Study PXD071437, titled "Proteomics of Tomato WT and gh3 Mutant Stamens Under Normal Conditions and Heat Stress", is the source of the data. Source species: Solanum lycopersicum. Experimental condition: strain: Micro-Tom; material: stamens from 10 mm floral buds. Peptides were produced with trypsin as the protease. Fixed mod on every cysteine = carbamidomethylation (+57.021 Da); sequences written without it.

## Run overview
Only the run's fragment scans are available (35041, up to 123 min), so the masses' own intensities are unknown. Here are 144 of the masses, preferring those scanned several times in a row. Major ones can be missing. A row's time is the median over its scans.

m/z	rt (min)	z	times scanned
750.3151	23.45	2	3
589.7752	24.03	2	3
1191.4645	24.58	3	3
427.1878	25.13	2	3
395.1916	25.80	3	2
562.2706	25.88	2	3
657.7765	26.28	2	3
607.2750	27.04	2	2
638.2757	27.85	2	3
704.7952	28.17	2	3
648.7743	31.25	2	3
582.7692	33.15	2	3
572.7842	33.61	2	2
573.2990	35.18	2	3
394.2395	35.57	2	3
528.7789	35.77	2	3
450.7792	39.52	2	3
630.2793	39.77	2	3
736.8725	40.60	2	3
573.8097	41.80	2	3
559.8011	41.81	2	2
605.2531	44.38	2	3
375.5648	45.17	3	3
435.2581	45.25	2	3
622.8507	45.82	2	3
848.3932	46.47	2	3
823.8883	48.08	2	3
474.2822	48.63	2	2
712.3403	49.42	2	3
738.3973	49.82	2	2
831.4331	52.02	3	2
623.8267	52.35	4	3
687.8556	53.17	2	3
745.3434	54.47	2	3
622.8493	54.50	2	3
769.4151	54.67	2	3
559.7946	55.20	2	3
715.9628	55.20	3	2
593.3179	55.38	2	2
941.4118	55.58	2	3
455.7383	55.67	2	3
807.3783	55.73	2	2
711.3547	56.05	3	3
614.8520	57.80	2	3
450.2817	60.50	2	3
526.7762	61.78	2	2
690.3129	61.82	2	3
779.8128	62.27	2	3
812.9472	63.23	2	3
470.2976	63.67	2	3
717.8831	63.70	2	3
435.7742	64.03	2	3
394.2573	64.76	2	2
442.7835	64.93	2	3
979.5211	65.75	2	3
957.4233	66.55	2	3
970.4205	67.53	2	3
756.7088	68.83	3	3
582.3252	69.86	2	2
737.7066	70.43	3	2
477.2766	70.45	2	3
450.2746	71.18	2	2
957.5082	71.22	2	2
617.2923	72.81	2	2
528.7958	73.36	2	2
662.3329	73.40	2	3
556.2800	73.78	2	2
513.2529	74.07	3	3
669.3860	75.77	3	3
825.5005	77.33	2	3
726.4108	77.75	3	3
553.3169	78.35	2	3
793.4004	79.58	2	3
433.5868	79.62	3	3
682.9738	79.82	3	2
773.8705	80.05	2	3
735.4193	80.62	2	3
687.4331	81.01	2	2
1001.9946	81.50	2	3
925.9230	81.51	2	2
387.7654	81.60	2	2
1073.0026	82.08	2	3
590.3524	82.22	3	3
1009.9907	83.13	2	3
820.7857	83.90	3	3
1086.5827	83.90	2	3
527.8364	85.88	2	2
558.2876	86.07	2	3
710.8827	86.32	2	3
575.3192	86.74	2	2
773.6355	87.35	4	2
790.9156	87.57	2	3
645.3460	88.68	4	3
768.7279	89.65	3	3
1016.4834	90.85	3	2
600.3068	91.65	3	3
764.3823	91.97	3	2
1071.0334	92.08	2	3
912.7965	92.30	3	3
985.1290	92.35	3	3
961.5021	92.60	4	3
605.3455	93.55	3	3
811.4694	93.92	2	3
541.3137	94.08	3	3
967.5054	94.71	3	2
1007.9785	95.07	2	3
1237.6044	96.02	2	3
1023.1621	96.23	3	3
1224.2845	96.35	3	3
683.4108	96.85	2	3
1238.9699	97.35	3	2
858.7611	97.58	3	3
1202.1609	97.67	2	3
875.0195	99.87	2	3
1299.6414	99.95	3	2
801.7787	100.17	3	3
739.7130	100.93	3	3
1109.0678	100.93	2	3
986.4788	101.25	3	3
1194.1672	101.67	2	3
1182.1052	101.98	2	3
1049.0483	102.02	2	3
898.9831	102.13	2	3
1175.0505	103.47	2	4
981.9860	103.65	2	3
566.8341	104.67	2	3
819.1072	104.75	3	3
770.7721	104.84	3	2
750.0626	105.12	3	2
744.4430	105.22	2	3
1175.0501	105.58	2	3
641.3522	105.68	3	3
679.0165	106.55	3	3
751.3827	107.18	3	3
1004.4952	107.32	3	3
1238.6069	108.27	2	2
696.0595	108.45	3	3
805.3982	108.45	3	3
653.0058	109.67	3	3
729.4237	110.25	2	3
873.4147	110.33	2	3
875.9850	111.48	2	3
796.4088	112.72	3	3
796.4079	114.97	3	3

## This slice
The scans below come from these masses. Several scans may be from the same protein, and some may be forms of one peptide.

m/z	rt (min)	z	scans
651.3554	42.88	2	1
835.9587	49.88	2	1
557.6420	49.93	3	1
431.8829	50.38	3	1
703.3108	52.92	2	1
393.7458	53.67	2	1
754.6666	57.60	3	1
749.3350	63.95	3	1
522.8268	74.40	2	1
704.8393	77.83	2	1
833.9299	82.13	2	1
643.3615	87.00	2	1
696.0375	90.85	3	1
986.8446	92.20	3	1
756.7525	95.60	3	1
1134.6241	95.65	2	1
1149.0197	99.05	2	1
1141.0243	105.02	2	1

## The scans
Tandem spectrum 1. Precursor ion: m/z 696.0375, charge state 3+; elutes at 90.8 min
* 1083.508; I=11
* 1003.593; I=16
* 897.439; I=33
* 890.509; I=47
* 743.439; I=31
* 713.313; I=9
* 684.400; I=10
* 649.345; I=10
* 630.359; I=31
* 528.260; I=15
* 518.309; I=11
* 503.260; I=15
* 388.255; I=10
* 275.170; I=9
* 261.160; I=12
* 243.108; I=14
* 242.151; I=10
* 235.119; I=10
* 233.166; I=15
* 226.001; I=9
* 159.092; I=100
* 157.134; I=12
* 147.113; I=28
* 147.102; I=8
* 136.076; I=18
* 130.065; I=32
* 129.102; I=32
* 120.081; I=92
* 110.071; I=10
Annotated peaks: {"147.113": "y1 +K", "275.170": "y2 +Q", "388.255": "y3 +I", "630.359": "y5 +NQ", "743.439": "y6 +L", "890.509": "y7 +F", "1003.593": "y8 +I", "518.309": "b5", "649.345": "b6 +M", "897.439": "b8 +M(ox)T", "1083.508": "b9 +W", "129.102": "y1-H2O", "157.134": "a2", "233.166": "internal-IF-CO", "235.119": "internal-PH", "242.151": "internal-QI", "243.108": "internal-NQ", "261.160": "internal-IF", "503.260": "internal-FLNQ", "713.313": "internal-PHVMM(ox)T", "110.071": "imm H", "120.081": "imm F", "159.092": "imm W"}
Peptide candidates:
* IAPHVMM(ox)TWIFLNQIQK - 85%
* IAPHVM(ox)MTWIFLNQIQK - 10%
From: Oxoglutarate/malate translocator (ACI36, A0A3Q7E7D4)

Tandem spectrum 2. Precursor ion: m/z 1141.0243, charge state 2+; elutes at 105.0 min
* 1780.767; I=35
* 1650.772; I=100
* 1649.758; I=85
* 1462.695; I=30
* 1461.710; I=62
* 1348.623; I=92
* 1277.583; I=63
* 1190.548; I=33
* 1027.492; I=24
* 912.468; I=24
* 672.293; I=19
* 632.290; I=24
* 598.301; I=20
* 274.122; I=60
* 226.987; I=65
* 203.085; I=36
Annotated peaks: {"598.301": "y4", "912.468": "y7 +QSV", "1027.492": "y8 +D", "1190.548": "y9 +Y", "1277.583": "y10 +S", "1348.623": "y11 +A", "1461.710": "y12 +L", "1649.758": "y14 +GM", "203.085": "b2 +AM", "274.122": "b3 +A", "632.290": "b6 +LNM", "672.293": "b7-NH3", "1650.772": "y14 13C"}
Peptide candidates:
* AMALNMGMLASYDQSVEFFR - 99%
From: Oxoglutarate/malate translocator (ACI36, A0A3Q7E7D4)

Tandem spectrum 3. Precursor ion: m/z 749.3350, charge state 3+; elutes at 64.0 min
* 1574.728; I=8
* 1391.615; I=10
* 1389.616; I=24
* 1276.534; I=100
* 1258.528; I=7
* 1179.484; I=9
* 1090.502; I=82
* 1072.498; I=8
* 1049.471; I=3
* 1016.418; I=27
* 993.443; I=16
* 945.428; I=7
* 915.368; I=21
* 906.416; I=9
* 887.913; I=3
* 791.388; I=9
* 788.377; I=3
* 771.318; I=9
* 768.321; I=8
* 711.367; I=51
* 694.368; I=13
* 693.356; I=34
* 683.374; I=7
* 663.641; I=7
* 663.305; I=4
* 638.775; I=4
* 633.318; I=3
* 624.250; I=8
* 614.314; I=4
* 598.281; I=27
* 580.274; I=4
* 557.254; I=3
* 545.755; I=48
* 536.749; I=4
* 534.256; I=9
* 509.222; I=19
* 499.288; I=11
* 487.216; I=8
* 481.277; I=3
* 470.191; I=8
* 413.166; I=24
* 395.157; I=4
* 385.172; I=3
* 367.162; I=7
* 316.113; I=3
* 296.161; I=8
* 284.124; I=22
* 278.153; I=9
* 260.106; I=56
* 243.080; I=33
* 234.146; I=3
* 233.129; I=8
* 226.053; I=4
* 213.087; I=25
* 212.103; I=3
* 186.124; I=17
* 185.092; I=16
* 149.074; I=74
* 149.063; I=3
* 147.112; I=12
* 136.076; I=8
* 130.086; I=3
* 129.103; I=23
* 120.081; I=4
Annotated peaks: {"147.112": "y1 +K", "278.153": "y2 +M", "509.222": "y4 +CA", "624.250": "y5 +D", "771.318": "y6 +F", "915.368": "y8 +GS", "1016.418": "y9 +T", "1179.484": "y10 +Y", "1276.534": "y11 +P", "638.775": "y11++", "1389.616": "y12 +L", "1574.728": "y14 +GK", "887.913": "y16++ +AE", "945.428": "y17++ +D", "260.106": "b2 +MQ", "534.256": "b10++", "129.103": "y1-H2O", "130.086": "y1-NH3", "1258.528": "y11-H2O", "1049.471": "y19-NH3++", "243.080": "b2-NH3", "284.124": "internal-PDA", "316.113": "internal-DAE", "413.166": "internal-PDAE", "470.191": "internal-PDAEG", "598.281": "internal-PDAEGK", "120.081": "imm F", "136.076": "imm Y"}
Peptide candidates:
* MQPDAEGKLPYTGSFDCAMK - 99%
From: Oxoglutarate/malate translocator (ACI36, A0A3Q7E7D4)

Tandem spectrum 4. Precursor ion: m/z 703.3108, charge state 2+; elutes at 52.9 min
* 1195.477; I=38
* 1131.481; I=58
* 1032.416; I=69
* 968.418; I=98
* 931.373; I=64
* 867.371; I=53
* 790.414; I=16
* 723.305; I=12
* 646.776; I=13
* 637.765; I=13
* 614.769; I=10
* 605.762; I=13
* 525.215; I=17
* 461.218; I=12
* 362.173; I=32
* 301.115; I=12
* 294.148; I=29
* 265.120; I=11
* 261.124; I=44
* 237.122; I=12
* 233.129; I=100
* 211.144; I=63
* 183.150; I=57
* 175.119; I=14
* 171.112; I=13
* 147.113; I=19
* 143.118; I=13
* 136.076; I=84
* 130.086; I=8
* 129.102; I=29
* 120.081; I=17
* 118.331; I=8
Annotated peaks: {"147.113": "y1 +K", "294.148": "y2 +M(ox)", "525.215": "y4 +CA", "931.373": "y8", "1032.416": "y9 +T", "1195.477": "y10 +Y", "646.776": "y11++ +P", "211.144": "b2 +LP", "129.102": "y1-H2O", "130.086": "y1-NH3", "461.218": "y4-CH4SO", "867.371": "y8-CH4SO", "968.418": "y9-CH4SO", "1131.481": "y10-CH4SO", "614.769": "y11-CH4SO++", "637.765": "y11-H2O++", "183.150": "a2", "233.129": "internal-PY-CO", "237.122": "internal-YT-CO", "261.124": "internal-PY", "265.120": "internal-YT", "362.173": "internal-PYT", "120.081": "imm F", "136.076": "imm Y"}
Peptide candidates:
* LPYTGSFDCAM(ox)K - 99%
From: Oxoglutarate/malate translocator (ACI36, A0A3Q7E7D4)

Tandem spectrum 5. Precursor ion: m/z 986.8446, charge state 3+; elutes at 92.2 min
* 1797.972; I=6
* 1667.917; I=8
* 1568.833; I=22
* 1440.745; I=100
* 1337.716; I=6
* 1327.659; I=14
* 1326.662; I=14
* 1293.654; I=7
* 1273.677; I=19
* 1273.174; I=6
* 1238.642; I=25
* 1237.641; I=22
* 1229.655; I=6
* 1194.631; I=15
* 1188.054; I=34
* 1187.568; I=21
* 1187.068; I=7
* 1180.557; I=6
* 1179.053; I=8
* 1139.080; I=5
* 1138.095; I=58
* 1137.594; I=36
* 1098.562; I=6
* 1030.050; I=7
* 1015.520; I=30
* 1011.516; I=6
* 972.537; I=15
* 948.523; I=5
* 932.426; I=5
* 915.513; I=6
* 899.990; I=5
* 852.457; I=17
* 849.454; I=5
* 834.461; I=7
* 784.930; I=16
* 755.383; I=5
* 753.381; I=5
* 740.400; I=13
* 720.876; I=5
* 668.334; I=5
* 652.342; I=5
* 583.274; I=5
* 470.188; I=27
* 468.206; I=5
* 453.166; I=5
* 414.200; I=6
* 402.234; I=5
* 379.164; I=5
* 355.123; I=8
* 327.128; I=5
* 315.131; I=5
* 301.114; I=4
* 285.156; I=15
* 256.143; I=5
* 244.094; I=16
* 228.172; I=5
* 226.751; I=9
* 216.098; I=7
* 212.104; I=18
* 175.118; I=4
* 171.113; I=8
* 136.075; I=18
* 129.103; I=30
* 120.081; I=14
Annotated peaks: {"175.118": "y1 +R", "652.342": "y6", "852.457": "y8 +SL", "1015.520": "y9 +Y", "1229.655": "y11 +TI", "1440.745": "y13 +PN", "720.876": "y13++", "1568.833": "y14 +K", "784.930": "y14++", "1667.917": "y15 +V", "834.461": "y15++", "948.523": "y17++ +VE", "1030.050": "y18++ +Y", "1137.594": "y20++ +SQ", "1237.641": "y22++ +SI", "1273.174": "y23++ +A", "171.113": "b2 +LG", "285.156": "b3 +N", "414.200": "b4 +E", "1326.662": "y12-NH3", "468.206": "b5-NH3", "668.334": "b7-NH3", "212.104": "internal-PN", "216.098": "internal-SQ", "228.172": "internal-VK", "244.094": "internal-NE", "301.114": "internal-GNE", "315.131": "internal-NEA", "379.164": "internal-SQY", "120.081": "imm F", "136.075": "imm Y", "1138.095": "y20++ 13C", "1327.659": "y12-NH3 13C"}
Peptide candidates:
* LGNEASISQYVEVKPNTIYSLTFGATR - 99%
From: DUF642 domain-containing protein (LOC101245049, A0A3Q7G0C7)

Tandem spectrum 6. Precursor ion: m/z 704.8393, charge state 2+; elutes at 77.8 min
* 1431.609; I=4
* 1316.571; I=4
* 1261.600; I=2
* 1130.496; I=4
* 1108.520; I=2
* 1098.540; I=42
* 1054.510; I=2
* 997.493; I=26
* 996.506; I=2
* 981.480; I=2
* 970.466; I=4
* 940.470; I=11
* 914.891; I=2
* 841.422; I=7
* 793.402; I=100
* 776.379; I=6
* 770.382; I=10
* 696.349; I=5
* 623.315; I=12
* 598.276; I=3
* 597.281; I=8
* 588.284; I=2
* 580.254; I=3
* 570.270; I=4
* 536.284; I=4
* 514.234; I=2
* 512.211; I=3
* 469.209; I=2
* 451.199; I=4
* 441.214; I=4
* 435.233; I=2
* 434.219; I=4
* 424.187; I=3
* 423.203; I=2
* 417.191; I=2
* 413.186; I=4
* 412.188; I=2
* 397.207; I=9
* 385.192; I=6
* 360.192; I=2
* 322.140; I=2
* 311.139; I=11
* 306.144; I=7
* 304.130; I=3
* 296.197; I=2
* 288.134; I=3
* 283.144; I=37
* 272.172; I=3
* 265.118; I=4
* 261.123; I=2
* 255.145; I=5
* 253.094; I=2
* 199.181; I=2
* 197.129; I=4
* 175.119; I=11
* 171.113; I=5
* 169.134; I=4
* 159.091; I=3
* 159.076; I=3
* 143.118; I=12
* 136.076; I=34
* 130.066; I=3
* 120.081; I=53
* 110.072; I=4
Annotated peaks: {"175.119": "y1 +R", "434.219": "y3 +CV", "597.281": "y4 +Y", "696.349": "y5 +V", "793.402": "y6 +P", "397.207": "y6++", "940.470": "y7 +F", "997.493": "y8 +G", "1098.540": "y9 +T", "1261.600": "y10 +Y", "311.139": "b2 +FY", "412.188": "b3 +T", "469.209": "b4 +G", "417.191": "y3-NH3", "580.254": "y4-NH3", "776.379": "y6-NH3", "451.199": "b4-H2O", "283.144": "a2", "441.214": "a4", "159.076": "internal-TG", "169.134": "internal-PV-CO", "197.129": "internal-PV", "265.118": "internal-YT", "288.134": "internal-TGF-H2O", "304.130": "internal-YTG-H2O", "306.144": "internal-TGF", "322.140": "internal-YTG", "360.192": "internal-PVY", "120.081": "imm F", "136.076": "imm Y"}
Peptide candidates:
* FYTGFPVYCVR - 99%
From: Oxoglutarate/malate translocator (ACI36, A0A3Q7E7D4)
Another precursor seems to contribute: GLIGTTHDWCEAFSTYPR/3 at m/z 704.33, with b2 171.113, y2 272.172, y3 435.233, y4 536.284, y5 623.315, y6 770.382, y7 841.422, y8 970.466, b9 981.480, y9 1130.496, y10 1316.571, y11 1431.609

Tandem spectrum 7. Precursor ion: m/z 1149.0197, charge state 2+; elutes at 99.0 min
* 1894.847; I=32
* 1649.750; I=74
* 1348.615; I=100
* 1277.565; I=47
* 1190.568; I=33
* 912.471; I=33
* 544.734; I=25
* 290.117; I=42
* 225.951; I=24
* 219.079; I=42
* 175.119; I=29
Compared with scan 2, the neutral mass is about 15.99 Da heavier. The peaks in common include scan 2's y10, y11 and y14. Moved by the same mass: scan 2's b2 to 219.079, b3 to 290.117.
Annotated peaks: {"175.119": "y1 +R", "1277.565": "y10", "1348.615": "y11 +A", "1649.750": "y14 +GML", "1894.847": "y16 +NM", "219.079": "b2 +AM(ox)", "290.117": "b3 +A"}
Peptide candidates:
* AM(ox)ALNMGMLASYDQSVEFFR - 90%
From: Oxoglutarate/malate translocator (ACI36, A0A3Q7E7D4)

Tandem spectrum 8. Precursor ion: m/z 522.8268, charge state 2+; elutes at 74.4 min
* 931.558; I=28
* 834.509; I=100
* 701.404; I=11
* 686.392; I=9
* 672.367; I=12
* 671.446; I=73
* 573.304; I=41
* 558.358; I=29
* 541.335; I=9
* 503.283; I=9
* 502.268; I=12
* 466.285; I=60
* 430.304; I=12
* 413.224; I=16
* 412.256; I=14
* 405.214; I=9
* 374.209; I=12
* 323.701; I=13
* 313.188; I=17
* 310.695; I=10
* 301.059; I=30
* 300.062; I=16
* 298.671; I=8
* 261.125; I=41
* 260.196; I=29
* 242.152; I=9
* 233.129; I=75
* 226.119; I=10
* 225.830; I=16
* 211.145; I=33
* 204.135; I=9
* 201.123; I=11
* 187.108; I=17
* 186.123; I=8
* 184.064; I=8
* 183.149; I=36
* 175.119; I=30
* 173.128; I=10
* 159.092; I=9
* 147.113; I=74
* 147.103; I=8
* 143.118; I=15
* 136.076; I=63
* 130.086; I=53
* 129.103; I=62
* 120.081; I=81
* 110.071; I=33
Annotated peaks: {"147.113": "y1 +K", "260.196": "y2 +I", "430.304": "y4 +AV", "558.358": "y5 +Q", "671.446": "y6 +L", "834.509": "y7 +Y", "931.558": "y8 +P", "466.285": "y8++", "211.145": "b2 +LP", "374.209": "b3 +Y", "686.392": "b6 +LQA", "129.103": "y1-H2O", "130.086": "y1-NH3", "541.335": "y5-NH3", "183.149": "a2", "233.129": "internal-PY-CO", "242.152": "internal-LQ", "261.125": "internal-PY", "313.188": "internal-LQA", "405.214": "internal-YLQ", "412.256": "internal-LQAV", "502.268": "internal-PYLQ", "573.304": "internal-PYLQA", "136.076": "imm Y"}
Peptide candidates:
* LPYLQAVIK - 99%
From: Cytochrome P450 78A7 (A0A3Q7JBA6)

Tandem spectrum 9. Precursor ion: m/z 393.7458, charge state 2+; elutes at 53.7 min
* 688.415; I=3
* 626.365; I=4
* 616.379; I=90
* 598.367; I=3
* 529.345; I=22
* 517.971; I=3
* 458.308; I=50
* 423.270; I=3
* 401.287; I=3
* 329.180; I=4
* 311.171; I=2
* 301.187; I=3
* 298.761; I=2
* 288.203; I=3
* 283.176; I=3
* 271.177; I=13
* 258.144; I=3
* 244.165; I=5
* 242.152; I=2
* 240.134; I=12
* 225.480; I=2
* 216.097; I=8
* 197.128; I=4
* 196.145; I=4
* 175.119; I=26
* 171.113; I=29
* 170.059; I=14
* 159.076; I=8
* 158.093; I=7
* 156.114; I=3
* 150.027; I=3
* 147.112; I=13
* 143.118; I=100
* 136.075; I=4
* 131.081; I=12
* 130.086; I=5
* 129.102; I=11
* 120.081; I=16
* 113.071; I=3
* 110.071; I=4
Annotated peaks: {"175.119": "y1 +R", "288.203": "y2 +L", "401.287": "y3 +L", "458.308": "y4 +G", "529.345": "y5 +A", "616.379": "y6 +S", "171.113": "b2 +GL", "258.144": "b3 +S", "329.180": "b4 +A", "158.093": "y1-NH3", "271.177": "y2-NH3", "598.367": "y6-H2O", "240.134": "b3-H2O", "311.171": "b4-H2O", "143.118": "a2", "301.187": "a4", "131.081": "internal-SA-CO", "159.076": "internal-SA", "216.097": "internal-SAG", "242.152": "internal-AGL"}
Peptide candidates:
* GLSAGLLR - 95%
From: Oxoglutarate/malate translocator (ACI36, A0A3Q7E7D4)

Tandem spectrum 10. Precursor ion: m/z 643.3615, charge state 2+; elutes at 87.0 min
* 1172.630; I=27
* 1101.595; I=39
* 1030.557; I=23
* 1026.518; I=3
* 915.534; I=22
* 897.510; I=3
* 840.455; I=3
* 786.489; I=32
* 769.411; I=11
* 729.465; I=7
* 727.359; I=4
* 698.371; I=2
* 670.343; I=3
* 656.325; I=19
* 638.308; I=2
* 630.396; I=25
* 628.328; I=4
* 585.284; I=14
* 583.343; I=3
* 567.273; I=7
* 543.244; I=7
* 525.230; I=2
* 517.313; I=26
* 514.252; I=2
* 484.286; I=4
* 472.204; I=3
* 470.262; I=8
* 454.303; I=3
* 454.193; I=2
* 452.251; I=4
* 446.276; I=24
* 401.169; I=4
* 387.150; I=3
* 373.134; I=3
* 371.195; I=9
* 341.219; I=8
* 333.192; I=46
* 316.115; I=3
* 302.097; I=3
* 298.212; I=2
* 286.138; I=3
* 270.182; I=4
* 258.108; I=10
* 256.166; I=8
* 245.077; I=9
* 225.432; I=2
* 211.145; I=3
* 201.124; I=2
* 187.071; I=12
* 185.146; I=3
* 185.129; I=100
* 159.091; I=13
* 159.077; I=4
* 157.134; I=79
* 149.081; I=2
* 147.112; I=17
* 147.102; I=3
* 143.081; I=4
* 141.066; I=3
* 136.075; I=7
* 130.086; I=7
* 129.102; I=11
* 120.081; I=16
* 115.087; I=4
Annotated peaks: {"147.112": "y1 +K", "333.192": "y2 +W", "446.276": "y3 +L", "517.313": "y4 +A", "630.396": "y5 +L", "729.465": "y6 +V", "786.489": "y7 +G", "915.534": "y8 +E", "1030.557": "y9 +D", "1101.595": "y10 +A", "1172.630": "y11 +A", "185.129": "b2 +IA", "256.166": "b3 +A", "371.195": "b4 +D", "656.325": "b7 +EGV", "769.411": "b8 +L", "129.102": "y1-H2O", "130.086": "y1-NH3", "157.134": "a2", "628.328": "a7", "115.087": "internal-AA-CO", "143.081": "internal-AA", "159.077": "internal-AD-CO", "187.071": "internal-AD", "245.077": "internal-DE", "258.108": "internal-AAD", "270.182": "internal-GVL", "286.138": "internal-EGV", "298.212": "internal-LAL", "302.097": "internal-DEG", "316.115": "internal-ADE", "341.219": "internal-GVLA", "373.134": "internal-ADEG", "387.150": "internal-AADE", "401.169": "internal-DEGV", "159.091": "imm W"}
Peptide candidates:
* IAADEGVLALWK - 99%
From: Oxoglutarate/malate translocator (ACI36, A0A3Q7E7D4)

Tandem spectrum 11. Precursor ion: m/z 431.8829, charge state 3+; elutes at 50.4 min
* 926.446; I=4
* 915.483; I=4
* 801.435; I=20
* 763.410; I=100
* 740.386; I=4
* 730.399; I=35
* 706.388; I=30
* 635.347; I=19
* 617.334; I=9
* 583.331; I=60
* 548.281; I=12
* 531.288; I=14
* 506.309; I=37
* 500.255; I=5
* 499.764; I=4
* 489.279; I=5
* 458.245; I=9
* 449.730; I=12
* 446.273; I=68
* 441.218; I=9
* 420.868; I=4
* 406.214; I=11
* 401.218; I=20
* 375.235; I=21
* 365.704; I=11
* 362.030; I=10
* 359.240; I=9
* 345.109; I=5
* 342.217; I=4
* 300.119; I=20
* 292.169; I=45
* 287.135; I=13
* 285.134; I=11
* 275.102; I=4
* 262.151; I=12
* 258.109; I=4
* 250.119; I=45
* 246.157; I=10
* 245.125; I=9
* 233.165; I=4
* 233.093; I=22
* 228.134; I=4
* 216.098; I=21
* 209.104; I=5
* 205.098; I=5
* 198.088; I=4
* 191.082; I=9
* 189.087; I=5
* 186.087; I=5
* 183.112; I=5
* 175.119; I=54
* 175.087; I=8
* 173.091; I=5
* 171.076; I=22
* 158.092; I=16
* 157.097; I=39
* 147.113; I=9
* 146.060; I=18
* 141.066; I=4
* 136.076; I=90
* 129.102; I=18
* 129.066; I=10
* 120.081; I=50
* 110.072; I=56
Annotated peaks: {"175.119": "y1 +R", "262.151": "y2 +S", "375.235": "y3 +L", "446.273": "y4 +A", "583.331": "y5 +H", "292.169": "y5++", "730.399": "y6 +F", "365.704": "y6++", "801.435": "y7 +A", "401.218": "y7++", "915.483": "y8 +N", "458.245": "y8++", "158.092": "y1-NH3", "245.125": "y2-NH3", "449.730": "y8-NH3++", "499.764": "y9-H2O++", "500.255": "y9-NH3++", "250.119": "a2", "186.087": "internal-NA", "198.088": "internal-TN-H2O", "209.104": "internal-HA", "216.098": "internal-TN", "285.134": "internal-FH", "287.135": "internal-TNA", "110.072": "imm H", "120.081": "imm F", "136.076": "imm Y"}
Peptide candidates:
* NYTNAFHALSR - 95%
From: Oxoglutarate/malate translocator (ACI36, A0A3Q7E7D4)

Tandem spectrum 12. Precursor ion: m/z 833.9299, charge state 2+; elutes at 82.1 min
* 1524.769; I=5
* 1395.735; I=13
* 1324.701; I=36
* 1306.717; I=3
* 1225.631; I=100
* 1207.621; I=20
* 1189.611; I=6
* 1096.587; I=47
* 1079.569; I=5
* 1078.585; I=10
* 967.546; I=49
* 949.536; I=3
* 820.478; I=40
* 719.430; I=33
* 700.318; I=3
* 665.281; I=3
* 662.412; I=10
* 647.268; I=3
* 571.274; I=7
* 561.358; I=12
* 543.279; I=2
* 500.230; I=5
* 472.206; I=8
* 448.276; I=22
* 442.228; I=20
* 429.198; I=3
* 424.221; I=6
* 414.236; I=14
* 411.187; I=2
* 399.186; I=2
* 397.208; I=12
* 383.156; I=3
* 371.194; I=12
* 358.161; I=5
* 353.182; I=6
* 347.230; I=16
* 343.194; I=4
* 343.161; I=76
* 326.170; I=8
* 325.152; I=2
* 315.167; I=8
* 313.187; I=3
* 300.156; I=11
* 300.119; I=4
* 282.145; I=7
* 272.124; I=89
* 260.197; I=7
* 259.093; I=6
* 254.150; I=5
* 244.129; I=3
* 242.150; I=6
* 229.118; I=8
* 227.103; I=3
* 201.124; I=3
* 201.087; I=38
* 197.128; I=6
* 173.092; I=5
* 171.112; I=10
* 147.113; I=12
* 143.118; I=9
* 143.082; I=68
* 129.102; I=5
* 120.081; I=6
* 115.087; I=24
Annotated peaks: none made
Peptide candidates: unknown

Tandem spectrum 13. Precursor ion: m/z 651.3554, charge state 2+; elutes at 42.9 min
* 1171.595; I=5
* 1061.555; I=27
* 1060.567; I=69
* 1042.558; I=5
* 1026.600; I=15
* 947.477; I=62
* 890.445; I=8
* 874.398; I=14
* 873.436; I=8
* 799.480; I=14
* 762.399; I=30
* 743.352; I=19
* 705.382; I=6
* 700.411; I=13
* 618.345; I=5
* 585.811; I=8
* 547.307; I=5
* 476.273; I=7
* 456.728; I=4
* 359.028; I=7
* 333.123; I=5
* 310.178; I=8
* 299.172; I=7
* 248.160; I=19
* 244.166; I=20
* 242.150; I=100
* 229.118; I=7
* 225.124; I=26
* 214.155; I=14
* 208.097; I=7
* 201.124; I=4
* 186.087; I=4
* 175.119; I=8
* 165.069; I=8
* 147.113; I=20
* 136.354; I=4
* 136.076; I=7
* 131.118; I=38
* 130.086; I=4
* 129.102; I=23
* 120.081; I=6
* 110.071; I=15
Annotated peaks: {"147.113": "y1 +K", "248.160": "y2 +T", "476.273": "y4 +EV", "547.307": "y5 +A", "618.345": "y6 +A", "705.382": "y7 +S", "762.399": "y8 +G", "947.477": "y10 +GQ", "1060.567": "y11 +L", "242.150": "b2 +IQ", "129.102": "y1-H2O", "130.086": "y1-NH3", "873.436": "y9-NH3", "1042.558": "y11-H2O", "1171.595": "y12-NH3", "585.811": "y12-H2O++", "225.124": "b2-NH3", "214.155": "a2", "186.087": "internal-GQ", "201.124": "internal-VT", "229.118": "internal-EV", "299.172": "internal-QLG"}
Peptide candidates:
* IQLGQGSAAEVTK - 99%
From: Oxoglutarate/malate translocator (ACI36, A0A3Q7E7D4)

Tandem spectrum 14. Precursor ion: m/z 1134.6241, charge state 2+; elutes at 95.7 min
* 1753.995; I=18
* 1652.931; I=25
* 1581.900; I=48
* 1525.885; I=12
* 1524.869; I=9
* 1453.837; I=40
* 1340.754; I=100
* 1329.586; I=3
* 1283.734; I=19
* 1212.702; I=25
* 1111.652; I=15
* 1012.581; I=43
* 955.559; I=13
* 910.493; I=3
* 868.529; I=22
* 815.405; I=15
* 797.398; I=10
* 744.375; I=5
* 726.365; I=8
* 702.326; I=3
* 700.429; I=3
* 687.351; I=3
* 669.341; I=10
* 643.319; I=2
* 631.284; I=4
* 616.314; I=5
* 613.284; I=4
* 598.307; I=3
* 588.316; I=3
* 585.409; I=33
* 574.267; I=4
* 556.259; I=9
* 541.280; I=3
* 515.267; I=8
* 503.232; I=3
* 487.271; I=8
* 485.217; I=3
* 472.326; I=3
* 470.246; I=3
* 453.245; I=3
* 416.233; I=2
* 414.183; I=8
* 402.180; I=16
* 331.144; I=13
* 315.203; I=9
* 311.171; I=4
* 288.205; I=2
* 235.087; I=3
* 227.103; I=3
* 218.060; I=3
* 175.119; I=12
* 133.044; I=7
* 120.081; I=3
Annotated peaks: {"175.119": "y1 +R", "288.205": "y2 +I", "472.326": "y4 +AL", "585.409": "y5 +L", "700.429": "y6 +D", "868.529": "y8 +PA", "955.559": "y9 +S", "1012.581": "y10 +G", "1111.652": "y11 +V", "1212.702": "y12 +T", "1283.734": "y13 +A", "1340.754": "y14 +G", "1453.837": "y15 +I", "1524.869": "y16 +A", "1581.900": "y17 +G", "1652.931": "y18 +A", "1753.995": "y19 +T", "402.180": "b4", "515.267": "b5 +L", "616.314": "b6 +T", "687.351": "b7 +A", "744.375": "b8 +G", "815.405": "b9 +A", "598.307": "b6-H2O", "669.341": "b7-H2O", "726.365": "b8-H2O", "797.398": "b9-H2O", "910.493": "b10-H2O", "487.271": "a5", "588.316": "a6", "218.060": "internal-CG", "331.144": "internal-LCG", "133.044": "imm C(cam)", "1525.885": "y16 13C"}
Peptide candidates:
* ALCGLTAGAIGATVGSPADLALIR - 99%
From: Oxoglutarate/malate translocator (ACI36, A0A3Q7E7D4)

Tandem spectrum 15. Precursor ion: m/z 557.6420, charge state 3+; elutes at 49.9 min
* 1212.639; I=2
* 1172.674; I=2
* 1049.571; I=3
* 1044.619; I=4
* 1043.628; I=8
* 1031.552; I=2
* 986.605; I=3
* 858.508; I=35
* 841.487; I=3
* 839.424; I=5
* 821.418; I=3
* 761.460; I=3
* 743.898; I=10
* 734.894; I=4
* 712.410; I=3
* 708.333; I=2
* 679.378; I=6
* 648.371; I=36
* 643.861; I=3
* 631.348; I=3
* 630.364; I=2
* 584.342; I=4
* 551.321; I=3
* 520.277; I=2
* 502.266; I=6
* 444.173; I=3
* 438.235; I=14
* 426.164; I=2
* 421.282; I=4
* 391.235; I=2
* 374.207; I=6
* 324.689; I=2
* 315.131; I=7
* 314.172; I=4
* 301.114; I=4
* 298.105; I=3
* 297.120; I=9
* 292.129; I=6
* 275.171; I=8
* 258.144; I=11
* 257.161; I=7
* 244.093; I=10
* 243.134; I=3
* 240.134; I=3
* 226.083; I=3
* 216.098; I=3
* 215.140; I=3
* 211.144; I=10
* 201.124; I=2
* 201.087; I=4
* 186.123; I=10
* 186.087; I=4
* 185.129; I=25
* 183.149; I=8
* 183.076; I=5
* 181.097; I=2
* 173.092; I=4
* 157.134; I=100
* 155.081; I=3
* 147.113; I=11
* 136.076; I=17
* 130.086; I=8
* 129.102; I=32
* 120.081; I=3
Annotated peaks: {"147.113": "y1 +K", "275.171": "y2 +Q", "438.235": "y3 +Y", "551.321": "y4 +L", "648.371": "y5 +P", "324.689": "y5++", "761.460": "y6 +L", "858.508": "y7 +P", "986.605": "y8 +K", "1043.628": "y9 +G", "1172.674": "y10 +E", "643.861": "y11++ +N", "679.378": "y12++ +A", "743.898": "y13++ +E", "185.129": "b2 +AI", "314.172": "b3 +E", "129.102": "y1-H2O", "130.086": "y1-NH3", "257.161": "y2-H2O", "258.144": "y2-NH3", "631.348": "y5-NH3", "841.487": "y7-NH3", "734.894": "y13-H2O++", "157.134": "a2", "173.092": "internal-EA-CO", "183.076": "internal-EA-H2O", "183.149": "internal-PL-CO", "186.087": "internal-AN", "186.123": "internal-GK", "201.087": "internal-EA", "211.144": "internal-PL", "215.140": "internal-IE-CO", "216.098": "internal-NE-CO", "226.083": "internal-NE-H2O", "243.134": "internal-IE", "244.093": "internal-NE", "292.129": "internal-YQ", "297.120": "internal-EAN-H2O", "301.114": "internal-NEG", "315.131": "internal-EAN", "374.207": "internal-PLY", "421.282": "internal-PLPL", "444.173": "internal-EANE", "502.266": "internal-PLYQ", "584.342": "internal-PLPLY", "136.076": "imm Y"}
Peptide candidates:
* AIEANEGKPLPLYQK - 99%
From: Oxoglutarate/malate translocator (ACI36, A0A3Q7E7D4)

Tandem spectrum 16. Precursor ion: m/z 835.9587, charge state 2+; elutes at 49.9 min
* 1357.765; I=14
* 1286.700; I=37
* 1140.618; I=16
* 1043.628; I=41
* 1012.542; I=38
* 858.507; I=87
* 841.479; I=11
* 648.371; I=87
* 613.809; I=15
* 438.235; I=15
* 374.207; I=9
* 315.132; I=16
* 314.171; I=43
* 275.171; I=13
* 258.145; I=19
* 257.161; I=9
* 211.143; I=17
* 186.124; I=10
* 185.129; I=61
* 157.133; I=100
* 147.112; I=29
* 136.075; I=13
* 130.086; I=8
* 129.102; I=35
The same neutral mass as scan 15, at another charge and at about the same time. Shared peaks include scan 15's b2, b3, y1, y2, y3, y5, y7 and y9.
Annotated peaks: {"147.112": "y1 +K", "275.171": "y2 +Q", "438.235": "y3 +Y", "648.371": "y5 +PL", "858.507": "y7 +PL", "1043.628": "y9 +GK", "1286.700": "y11 +NE", "185.129": "b2 +AI", "314.171": "b3 +E", "129.102": "y1-H2O", "130.086": "y1-NH3", "257.161": "y2-H2O", "258.145": "y2-NH3", "841.479": "y7-NH3", "157.133": "a2", "186.124": "internal-GK", "211.143": "internal-PL", "315.132": "internal-EAN", "374.207": "internal-PLY", "136.075": "imm Y"}
Peptide candidates:
* AIEANEGKPLPLYQK - 99%
From: Oxoglutarate/malate translocator (ACI36, A0A3Q7E7D4)

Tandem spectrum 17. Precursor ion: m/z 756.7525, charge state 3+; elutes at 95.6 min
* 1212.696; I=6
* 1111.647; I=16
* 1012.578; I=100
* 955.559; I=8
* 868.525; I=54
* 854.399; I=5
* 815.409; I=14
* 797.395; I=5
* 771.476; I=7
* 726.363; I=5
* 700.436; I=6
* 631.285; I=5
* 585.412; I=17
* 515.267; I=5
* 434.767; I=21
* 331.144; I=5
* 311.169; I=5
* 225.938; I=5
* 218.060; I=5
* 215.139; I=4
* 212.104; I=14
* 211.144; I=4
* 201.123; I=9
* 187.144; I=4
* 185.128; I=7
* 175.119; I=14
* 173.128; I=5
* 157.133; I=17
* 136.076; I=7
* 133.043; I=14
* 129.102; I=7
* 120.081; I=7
Same neutral mass as scan 14, at another charge and at about the same time. Shared peaks include that scan's y1, y5, y6, y8, y9, y10, y11 and y12.
Annotated peaks: {"175.119": "y1 +R", "585.412": "y5", "700.436": "y6 +D", "771.476": "y7 +A", "868.525": "y8 +P", "434.767": "y8++", "955.559": "y9 +S", "1012.578": "y10 +G", "1111.647": "y11 +V", "1212.696": "y12 +T", "185.128": "b2 +AL", "515.267": "b5 +CGL", "815.409": "b9", "726.363": "b8-H2O", "797.395": "b9-H2O", "157.133": "a2", "173.128": "internal-TV-CO", "187.144": "internal-LT-CO", "201.123": "internal-TV", "215.139": "internal-LT", "218.060": "internal-CG", "331.144": "internal-LCG", "133.043": "imm C(cam)"}
Peptide candidates:
* ALCGLTAGAIGATVGSPADLALIR - 99%
From: Oxoglutarate/malate translocator (ACI36, A0A3Q7E7D4)

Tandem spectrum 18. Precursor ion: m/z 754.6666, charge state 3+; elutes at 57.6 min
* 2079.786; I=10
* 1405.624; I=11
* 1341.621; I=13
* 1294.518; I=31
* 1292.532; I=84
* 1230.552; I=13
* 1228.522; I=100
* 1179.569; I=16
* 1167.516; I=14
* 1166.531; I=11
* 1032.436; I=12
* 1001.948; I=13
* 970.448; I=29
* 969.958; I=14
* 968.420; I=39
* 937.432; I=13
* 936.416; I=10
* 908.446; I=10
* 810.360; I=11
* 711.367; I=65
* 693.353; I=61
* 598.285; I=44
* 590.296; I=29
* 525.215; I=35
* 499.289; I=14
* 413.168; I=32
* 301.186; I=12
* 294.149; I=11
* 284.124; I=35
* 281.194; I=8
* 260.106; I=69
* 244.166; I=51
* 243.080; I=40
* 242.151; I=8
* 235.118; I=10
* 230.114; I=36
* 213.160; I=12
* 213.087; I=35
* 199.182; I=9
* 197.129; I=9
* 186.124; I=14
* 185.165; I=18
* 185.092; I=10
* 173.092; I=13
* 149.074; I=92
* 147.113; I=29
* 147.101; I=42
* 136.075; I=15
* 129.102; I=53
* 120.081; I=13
Relative to scan 3, the neutral mass is about 15.99 Da heavier. Shared peaks include scan 3's b2 and y1. Moved by the same mass: scan 3's y2 to 294.149, y4 to 525.215, y11 to 1292.532, y12 to 1405.624.
Annotated peaks: {"147.113": "y1 +K", "294.149": "y2 +M(ox)", "525.215": "y4 +CA", "1292.532": "y11", "1405.624": "y12 +L", "1001.948": "y18++", "260.106": "b2 +MQ", "129.102": "y1-H2O", "301.186": "y3-CH4SO", "968.420": "y9-CH4SO", "1341.621": "y12-CH4SO", "243.080": "b2-NH3", "284.124": "internal-PDA", "413.168": "internal-PDAE", "598.285": "internal-PDAEGK", "120.081": "imm F", "136.075": "imm Y"}
Peptide candidates:
* MQPDAEGKLPYTGSFDCAM(ox)K - 90%
From: Oxoglutarate/malate translocator (ACI36, A0A3Q7E7D4)

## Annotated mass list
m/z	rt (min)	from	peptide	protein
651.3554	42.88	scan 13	IQLGQGSAAEVTK	ACI36
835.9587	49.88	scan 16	AIEANEGKPLPLYQK	ACI36
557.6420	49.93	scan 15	AIEANEGKPLPLYQK	ACI36
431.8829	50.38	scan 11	NYTNAFHALSR	ACI36
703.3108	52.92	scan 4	LPYTGSFDCAM(ox)K	ACI36
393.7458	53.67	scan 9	GLSAGLLR	ACI36
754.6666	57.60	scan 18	MQPDAEGKLPYTGSFDCAM(ox)K	ACI36
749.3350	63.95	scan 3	MQPDAEGKLPYTGSFDCAMK	ACI36
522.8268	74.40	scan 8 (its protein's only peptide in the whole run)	LPYLQAVIK	Cytochrome P450 78A7 (A0A3Q7JBA6) (rests on one peptide)
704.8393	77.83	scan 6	FYTGFPVYCVR	ACI36
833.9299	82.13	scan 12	unassigned	-
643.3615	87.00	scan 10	IAADEGVLALWK	ACI36
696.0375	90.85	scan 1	IAPHVMM(ox)TWIFLNQIQK (site uncertain)	ACI36
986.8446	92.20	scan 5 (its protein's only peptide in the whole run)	LGNEASISQYVEVKPNTIYSLTFGATR	DUF642 domain-containing protein (A0A3Q7G0C7) (rests on one peptide)
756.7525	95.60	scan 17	ALCGLTAGAIGATVGSPADLALIR	ACI36
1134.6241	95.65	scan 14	ALCGLTAGAIGATVGSPADLALIR	ACI36
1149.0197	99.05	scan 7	AM(ox)ALNMGMLASYDQSVEFFR	ACI36
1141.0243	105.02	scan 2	AMALNMGMLASYDQSVEFFR	ACI36

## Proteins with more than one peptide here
- Scans 1, 2, 3, 4, 6, 7, 9, 10, 11, 13, 14, 15, 16, 17 and 18: 11 peptides of Oxoglutarate/malate translocator (ACI36, A0A3Q7E7D4). These scans cover residues 41-53, 67-74, 93-131, 145-167, 176-195, 234-253 and 263-290 of its 297 residues.